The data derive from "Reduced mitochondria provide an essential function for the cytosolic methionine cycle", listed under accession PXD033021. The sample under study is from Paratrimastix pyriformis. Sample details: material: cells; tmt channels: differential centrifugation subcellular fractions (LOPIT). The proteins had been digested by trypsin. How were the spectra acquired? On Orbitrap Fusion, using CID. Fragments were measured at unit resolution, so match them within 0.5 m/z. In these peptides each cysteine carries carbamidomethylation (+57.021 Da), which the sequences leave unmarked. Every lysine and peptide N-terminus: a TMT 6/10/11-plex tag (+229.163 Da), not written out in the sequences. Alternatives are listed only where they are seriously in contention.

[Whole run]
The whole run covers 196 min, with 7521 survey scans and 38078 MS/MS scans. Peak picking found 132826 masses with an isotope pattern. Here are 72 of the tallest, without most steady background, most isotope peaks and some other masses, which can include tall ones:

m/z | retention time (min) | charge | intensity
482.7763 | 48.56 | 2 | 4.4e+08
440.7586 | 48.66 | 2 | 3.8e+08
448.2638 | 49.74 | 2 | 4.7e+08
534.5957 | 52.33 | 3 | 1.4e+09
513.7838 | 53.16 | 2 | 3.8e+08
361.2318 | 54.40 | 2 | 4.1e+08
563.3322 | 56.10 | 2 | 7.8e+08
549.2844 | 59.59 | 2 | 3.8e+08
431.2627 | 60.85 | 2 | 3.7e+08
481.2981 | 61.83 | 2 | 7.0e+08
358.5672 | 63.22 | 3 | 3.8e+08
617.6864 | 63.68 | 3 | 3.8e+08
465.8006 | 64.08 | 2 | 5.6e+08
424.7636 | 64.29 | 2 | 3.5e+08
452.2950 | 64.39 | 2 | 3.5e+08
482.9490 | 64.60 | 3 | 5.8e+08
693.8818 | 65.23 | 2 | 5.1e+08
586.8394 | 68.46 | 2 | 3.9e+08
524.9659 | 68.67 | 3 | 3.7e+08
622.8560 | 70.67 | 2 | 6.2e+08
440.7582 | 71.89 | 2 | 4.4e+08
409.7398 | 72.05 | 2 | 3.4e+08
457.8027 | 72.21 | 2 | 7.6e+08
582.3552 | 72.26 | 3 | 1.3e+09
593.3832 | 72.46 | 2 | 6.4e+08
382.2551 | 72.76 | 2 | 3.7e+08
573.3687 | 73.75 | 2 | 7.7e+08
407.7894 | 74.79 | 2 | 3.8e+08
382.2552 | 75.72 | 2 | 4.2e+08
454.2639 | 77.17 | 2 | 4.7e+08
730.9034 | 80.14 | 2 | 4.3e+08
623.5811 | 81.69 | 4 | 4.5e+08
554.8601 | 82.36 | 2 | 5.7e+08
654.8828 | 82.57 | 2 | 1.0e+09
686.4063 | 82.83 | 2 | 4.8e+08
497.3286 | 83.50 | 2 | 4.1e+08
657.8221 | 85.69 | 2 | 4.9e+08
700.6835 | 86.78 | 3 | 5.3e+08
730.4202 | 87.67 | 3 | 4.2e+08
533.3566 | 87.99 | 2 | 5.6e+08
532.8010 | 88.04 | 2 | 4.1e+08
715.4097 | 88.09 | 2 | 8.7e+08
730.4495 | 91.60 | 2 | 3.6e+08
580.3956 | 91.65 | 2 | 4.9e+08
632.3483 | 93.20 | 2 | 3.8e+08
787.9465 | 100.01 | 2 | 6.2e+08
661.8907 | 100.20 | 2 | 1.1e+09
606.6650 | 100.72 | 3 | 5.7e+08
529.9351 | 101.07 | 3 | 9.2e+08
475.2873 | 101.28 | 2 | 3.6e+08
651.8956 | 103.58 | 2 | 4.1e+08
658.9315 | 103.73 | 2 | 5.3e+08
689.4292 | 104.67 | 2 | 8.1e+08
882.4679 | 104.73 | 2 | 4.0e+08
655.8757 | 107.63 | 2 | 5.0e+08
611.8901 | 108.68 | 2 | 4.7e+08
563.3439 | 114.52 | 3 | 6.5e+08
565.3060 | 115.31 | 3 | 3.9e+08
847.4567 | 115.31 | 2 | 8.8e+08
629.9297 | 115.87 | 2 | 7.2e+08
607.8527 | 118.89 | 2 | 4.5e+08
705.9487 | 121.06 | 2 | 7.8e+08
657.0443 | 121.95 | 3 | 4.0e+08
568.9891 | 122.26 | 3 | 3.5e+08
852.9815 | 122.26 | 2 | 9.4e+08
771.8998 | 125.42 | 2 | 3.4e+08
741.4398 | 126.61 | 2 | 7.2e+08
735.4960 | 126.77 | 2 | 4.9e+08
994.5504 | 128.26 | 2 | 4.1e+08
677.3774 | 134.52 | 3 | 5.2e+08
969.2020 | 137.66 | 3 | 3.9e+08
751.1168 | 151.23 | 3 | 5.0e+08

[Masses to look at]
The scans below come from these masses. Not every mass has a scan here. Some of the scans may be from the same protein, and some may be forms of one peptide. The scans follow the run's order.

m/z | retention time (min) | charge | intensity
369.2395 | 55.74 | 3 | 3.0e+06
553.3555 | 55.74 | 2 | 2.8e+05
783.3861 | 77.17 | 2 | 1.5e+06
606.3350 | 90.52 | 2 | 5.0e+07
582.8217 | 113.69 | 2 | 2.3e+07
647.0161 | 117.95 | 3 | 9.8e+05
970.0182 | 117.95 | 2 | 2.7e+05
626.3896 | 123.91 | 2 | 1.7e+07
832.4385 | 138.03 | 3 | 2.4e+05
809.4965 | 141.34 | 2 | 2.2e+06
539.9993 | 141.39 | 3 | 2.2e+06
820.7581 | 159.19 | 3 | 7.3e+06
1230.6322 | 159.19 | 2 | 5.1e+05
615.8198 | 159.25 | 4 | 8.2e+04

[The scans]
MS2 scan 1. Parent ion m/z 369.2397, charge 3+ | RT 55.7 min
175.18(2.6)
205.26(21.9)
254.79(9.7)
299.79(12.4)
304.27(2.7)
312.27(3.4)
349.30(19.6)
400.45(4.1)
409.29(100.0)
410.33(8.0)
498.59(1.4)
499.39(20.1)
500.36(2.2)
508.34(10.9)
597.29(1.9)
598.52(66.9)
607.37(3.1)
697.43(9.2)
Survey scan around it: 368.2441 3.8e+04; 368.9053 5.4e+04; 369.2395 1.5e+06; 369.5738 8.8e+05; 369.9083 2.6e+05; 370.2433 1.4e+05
Proposed sequence: AVVVVPHR (99%)
Annotated peaks:
175.18: y(1)
205.26: y(3)(2+)
254.79: y(4)(2+)
299.79: b(4)(2+)
304.27: y(5)(2+)
312.27: y(2)
349.30: b(5)(2+)
400.45: b(2)
409.29: y(3)
410.33: y(3) isotope
499.39: b(3)
500.36: b(3) isotope
508.34: y(4)
598.52: b(4)
607.37: y(5)
697.43: b(5)

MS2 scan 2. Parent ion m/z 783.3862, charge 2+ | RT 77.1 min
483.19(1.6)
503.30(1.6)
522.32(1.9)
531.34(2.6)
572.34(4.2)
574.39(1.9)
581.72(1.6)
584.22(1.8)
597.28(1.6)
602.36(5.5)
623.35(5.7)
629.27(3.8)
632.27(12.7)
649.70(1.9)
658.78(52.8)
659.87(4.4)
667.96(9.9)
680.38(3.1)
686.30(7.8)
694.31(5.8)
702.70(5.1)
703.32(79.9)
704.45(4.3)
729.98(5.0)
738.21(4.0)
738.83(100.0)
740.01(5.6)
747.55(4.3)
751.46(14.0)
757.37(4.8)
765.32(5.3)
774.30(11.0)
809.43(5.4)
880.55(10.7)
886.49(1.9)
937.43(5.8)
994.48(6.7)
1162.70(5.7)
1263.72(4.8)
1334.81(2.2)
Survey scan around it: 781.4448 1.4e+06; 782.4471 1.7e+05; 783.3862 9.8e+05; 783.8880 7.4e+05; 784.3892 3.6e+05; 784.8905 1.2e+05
Proposed sequence: EYSAEAGGPATAAAA (99%)
Annotated peaks:
522.32: b(2)
572.34: y(7)
629.27: y(8)
680.38: b(4)
686.30: y(9)
757.37: y(10)
774.30: precursor-18(2+)
809.43: b(5)
880.55: b(6)
937.43: b(7)
994.48: b(8)
1162.70: b(10)
1263.72: b(11)
1334.81: b(12)

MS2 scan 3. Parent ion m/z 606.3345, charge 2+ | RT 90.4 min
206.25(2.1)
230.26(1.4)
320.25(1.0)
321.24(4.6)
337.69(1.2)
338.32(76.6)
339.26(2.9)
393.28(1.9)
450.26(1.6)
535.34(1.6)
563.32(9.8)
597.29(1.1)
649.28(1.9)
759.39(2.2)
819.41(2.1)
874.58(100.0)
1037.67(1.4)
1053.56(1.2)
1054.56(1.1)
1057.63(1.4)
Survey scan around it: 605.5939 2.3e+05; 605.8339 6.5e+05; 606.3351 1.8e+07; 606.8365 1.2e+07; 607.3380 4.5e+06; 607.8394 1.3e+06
Proposed sequence: YGLPVDYR (99%)
Annotated peaks:
321.24: y(2)-17
338.32: y(2)
450.26: b(2)
563.32: b(3)
759.39: b(5)
819.41: y(7)
874.58: b(6)

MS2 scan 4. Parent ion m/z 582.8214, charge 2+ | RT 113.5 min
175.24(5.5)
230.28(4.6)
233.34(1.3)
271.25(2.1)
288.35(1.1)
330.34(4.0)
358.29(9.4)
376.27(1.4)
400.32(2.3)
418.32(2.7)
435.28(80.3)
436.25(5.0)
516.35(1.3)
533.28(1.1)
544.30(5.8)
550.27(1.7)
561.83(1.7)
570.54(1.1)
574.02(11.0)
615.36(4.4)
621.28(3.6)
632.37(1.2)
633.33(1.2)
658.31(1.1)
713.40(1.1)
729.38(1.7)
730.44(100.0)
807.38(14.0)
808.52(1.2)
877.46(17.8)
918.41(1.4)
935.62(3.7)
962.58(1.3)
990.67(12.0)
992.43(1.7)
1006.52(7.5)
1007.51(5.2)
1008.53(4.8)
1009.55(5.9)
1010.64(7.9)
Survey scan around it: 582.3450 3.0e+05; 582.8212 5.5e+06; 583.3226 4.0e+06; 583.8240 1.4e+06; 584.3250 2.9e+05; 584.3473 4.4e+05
Proposed sequence: QWADFLR (99%)
Annotated peaks:
175.24: y(1)
271.25: y(2)-17
330.34: a(1)
358.29: b(1)
418.32: y(3)-17
435.28: y(3)
436.25: y(3) isotope
516.35: a(2)
544.30: b(2)
574.02: precursor-18(2+)
615.36: b(3)
621.28: y(5)
730.44: b(4)
807.38: y(6)
808.52: y(6) isotope
877.46: b(5)
990.67: b(6)

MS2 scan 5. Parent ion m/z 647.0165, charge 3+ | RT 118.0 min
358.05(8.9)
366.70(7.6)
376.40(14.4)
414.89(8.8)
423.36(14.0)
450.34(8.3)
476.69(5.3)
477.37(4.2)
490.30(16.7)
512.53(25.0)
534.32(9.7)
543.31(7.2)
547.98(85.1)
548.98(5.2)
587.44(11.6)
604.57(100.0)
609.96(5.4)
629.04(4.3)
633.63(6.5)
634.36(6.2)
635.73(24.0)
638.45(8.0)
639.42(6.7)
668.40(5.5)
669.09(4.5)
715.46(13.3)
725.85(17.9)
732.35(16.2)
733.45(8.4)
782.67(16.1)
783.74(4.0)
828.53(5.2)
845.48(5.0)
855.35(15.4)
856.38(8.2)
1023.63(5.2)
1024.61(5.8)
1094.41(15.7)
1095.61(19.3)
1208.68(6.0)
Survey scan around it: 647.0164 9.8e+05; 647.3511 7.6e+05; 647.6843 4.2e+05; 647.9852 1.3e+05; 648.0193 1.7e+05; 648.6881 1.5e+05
Proposed sequence: EFSFDPAALQNNK (99%)
Annotated peaks:
366.70: y(4)(2+)
376.40: y(1)
423.36: y(5)(2+)
476.69: b(6)(2+)
490.30: y(2)
512.53: b(7)(2+)
543.31: y(8)(2+)
547.98: b(8)(2+)
587.44: y(3)-17
604.57: b(9)(2+) or y(3)
668.40: b(10)(2+)
715.46: y(4)-17
725.85: b(11)(2+)
732.35: y(4)
733.45: y(4) isotope
828.53: y(5)-17
845.48: y(5)
855.35: b(5)
856.38: b(5) isotope
1023.63: b(7)
1094.41: b(8)

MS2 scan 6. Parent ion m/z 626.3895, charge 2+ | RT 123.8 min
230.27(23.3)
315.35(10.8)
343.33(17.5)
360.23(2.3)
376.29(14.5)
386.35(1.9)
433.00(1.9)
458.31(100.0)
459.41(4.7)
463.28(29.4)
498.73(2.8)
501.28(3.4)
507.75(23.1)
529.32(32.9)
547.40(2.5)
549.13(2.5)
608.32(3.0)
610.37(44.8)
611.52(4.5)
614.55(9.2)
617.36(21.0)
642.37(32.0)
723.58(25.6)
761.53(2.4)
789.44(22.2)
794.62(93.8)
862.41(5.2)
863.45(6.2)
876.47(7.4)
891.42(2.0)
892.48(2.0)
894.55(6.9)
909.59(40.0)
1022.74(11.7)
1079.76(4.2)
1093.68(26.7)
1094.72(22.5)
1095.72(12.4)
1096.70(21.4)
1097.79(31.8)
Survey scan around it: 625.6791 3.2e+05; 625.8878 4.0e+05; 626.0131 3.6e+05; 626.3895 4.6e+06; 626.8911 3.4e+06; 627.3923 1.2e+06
Proposed sequence: LDALFSK (99%)
Annotated peaks:
315.35: a(1)
343.33: b(1)
376.29: y(1)
458.31: b(2)
459.41: b(2) isotope
463.28: y(2)
501.28: a(3)
529.32: b(3)
610.37: y(3)
611.52: y(3) isotope
617.36: precursor-18(2+)
642.37: b(4)
723.58: y(4)
761.53: a(5)
789.44: b(5)
794.62: y(5)
876.47: b(6)
891.42: y(6)-18
892.48: y(6)-17
909.59: y(6)

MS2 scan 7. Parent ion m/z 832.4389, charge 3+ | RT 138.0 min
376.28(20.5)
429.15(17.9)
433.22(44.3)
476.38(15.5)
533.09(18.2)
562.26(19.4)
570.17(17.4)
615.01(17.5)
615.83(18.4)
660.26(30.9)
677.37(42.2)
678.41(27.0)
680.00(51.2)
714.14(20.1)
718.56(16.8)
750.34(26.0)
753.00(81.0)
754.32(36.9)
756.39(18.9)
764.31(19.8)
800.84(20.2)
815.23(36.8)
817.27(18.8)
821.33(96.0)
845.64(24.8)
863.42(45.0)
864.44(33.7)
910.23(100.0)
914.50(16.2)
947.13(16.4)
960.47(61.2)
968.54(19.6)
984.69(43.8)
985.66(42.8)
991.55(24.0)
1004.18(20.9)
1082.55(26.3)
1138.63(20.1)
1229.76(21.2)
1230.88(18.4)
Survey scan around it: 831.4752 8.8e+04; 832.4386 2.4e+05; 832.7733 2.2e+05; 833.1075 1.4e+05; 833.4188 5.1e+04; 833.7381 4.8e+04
Proposed sequence: QAPVEQSLFQFQWDEGK (99%)
Annotated peaks:
376.28: y(1)
429.15: b(2)
433.22: y(2)
533.09: b(8)-18(2+)
562.26: y(3)
615.83: b(9)(2+)
677.37: y(4)
753.00: b(11)(2+)
754.32: b(5)
764.31: y(10)(2+)
817.27: b(12)(2+)
863.42: y(5)
910.23: b(13)(2+)
991.55: y(6)
1082.55: b(8)
1138.63: y(7)
1229.76: b(9)
1230.88: b(9) isotope

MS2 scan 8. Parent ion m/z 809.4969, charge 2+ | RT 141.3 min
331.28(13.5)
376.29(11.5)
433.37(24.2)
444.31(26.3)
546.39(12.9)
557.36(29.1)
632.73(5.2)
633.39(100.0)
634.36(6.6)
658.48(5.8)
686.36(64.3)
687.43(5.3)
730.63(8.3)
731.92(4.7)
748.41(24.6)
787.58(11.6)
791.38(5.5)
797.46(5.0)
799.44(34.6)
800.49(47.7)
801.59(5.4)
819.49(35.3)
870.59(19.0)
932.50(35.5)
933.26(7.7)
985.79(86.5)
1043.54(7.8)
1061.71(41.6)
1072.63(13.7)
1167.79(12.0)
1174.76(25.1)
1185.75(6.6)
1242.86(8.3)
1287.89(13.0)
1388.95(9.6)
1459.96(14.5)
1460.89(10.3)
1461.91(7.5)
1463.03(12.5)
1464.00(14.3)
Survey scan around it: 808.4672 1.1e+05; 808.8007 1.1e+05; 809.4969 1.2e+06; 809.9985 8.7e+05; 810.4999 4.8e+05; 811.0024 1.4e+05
Proposed sequence: TLLEIADSLGK (99%)
Annotated peaks:
331.28: b(1)
376.29: y(1)
433.37: y(2)
444.31: b(2)
546.39: y(3)
557.36: b(3)
633.39: y(4)
634.36: y(4) isotope
658.48: a(4)
686.36: b(4)
687.43: b(4) isotope
748.41: y(5)
799.44: b(5)
800.49: precursor-18(2+)
819.49: y(6)
870.59: b(6)
932.50: y(7)
985.79: b(7)
1043.54: y(8)-18
1061.71: y(8)
1072.63: b(8)
1167.79: b(9)-18
1174.76: y(9)
1185.75: b(9)
1242.86: b(10)
1287.89: y(10)

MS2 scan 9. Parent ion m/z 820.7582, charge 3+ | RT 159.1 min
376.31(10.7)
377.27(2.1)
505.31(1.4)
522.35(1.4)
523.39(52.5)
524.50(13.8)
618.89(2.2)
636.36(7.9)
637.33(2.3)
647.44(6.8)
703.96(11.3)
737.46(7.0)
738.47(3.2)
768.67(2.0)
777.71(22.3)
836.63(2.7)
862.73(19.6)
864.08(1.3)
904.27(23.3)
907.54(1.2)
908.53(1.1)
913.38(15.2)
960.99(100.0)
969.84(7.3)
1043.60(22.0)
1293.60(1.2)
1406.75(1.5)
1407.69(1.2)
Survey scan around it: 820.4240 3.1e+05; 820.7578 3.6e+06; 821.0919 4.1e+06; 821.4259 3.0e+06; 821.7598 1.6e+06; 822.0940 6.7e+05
Proposed sequence: CICEDEEAGLFAVTLFK (99%)
Annotated peaks:
376.31: y(1)
377.27: y(1) isotope
523.39: y(2)
524.50: y(2) isotope
618.89: b(8)(2+)
636.36: y(3)
637.33: y(3) isotope
647.44: b(9)(2+)
703.96: b(10)(2+) or y(11)-18(2+)
737.46: y(4)
738.47: y(4) isotope
777.71: y(12)(2+) or b(11)(2+)
836.63: y(5)
862.73: b(13)(2+)
904.27: b(14)-18(2+)
913.38: b(14)(2+)
969.84: b(15)(2+)
1293.60: b(9)

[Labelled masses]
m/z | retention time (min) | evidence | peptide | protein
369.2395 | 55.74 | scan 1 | AVVVVPHR | V-type proton ATPase subunit C (A0ABQ8USQ3)
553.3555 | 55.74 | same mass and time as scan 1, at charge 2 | AVVVVPHR | V-type proton ATPase subunit C (A0ABQ8USQ3)
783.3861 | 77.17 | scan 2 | EYSAEAGGPATAAAA | V-type proton ATPase subunit C (A0ABQ8USQ3)
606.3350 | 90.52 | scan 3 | YGLPVDYR | V-type proton ATPase subunit C (A0ABQ8USQ3)
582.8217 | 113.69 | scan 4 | QWADFLR | V-type proton ATPase subunit C (A0ABQ8USQ3)
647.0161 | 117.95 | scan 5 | EFSFDPAALQNNK | V-type proton ATPase subunit C (A0ABQ8USQ3)
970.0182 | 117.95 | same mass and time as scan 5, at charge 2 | EFSFDPAALQNNK | V-type proton ATPase subunit C (A0ABQ8USQ3)
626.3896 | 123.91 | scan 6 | LDALFSK | V-type proton ATPase subunit C (A0ABQ8USQ3)
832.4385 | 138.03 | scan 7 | QAPVEQSLFQFQWDEGK | V-type proton ATPase subunit C (A0ABQ8USQ3)
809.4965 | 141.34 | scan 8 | TLLEIADSLGK | V-type proton ATPase subunit C (A0ABQ8USQ3)
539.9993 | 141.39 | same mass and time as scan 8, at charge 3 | TLLEIADSLGK | V-type proton ATPase subunit C (A0ABQ8USQ3)
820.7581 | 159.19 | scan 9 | CICEDEEAGLFAVTLFK | V-type proton ATPase subunit C (A0ABQ8USQ3)
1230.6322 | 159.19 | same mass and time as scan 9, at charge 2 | CICEDEEAGLFAVTLFK | V-type proton ATPase subunit C (A0ABQ8USQ3)
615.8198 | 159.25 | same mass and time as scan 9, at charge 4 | CICEDEEAGLFAVTLFK | V-type proton ATPase subunit C (A0ABQ8USQ3)

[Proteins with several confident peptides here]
- Scans 1, 2, 3, 4, 5, 6, 7, 8 and 9: 9 peptides of V-type proton ATPase subunit C (PAPYR_2569, A0ABQ8USQ3). These scans cover residues 47-57, 87-103, 207-223, 242-254, 260-273, 302-317 and 330-344 of its 385 residues.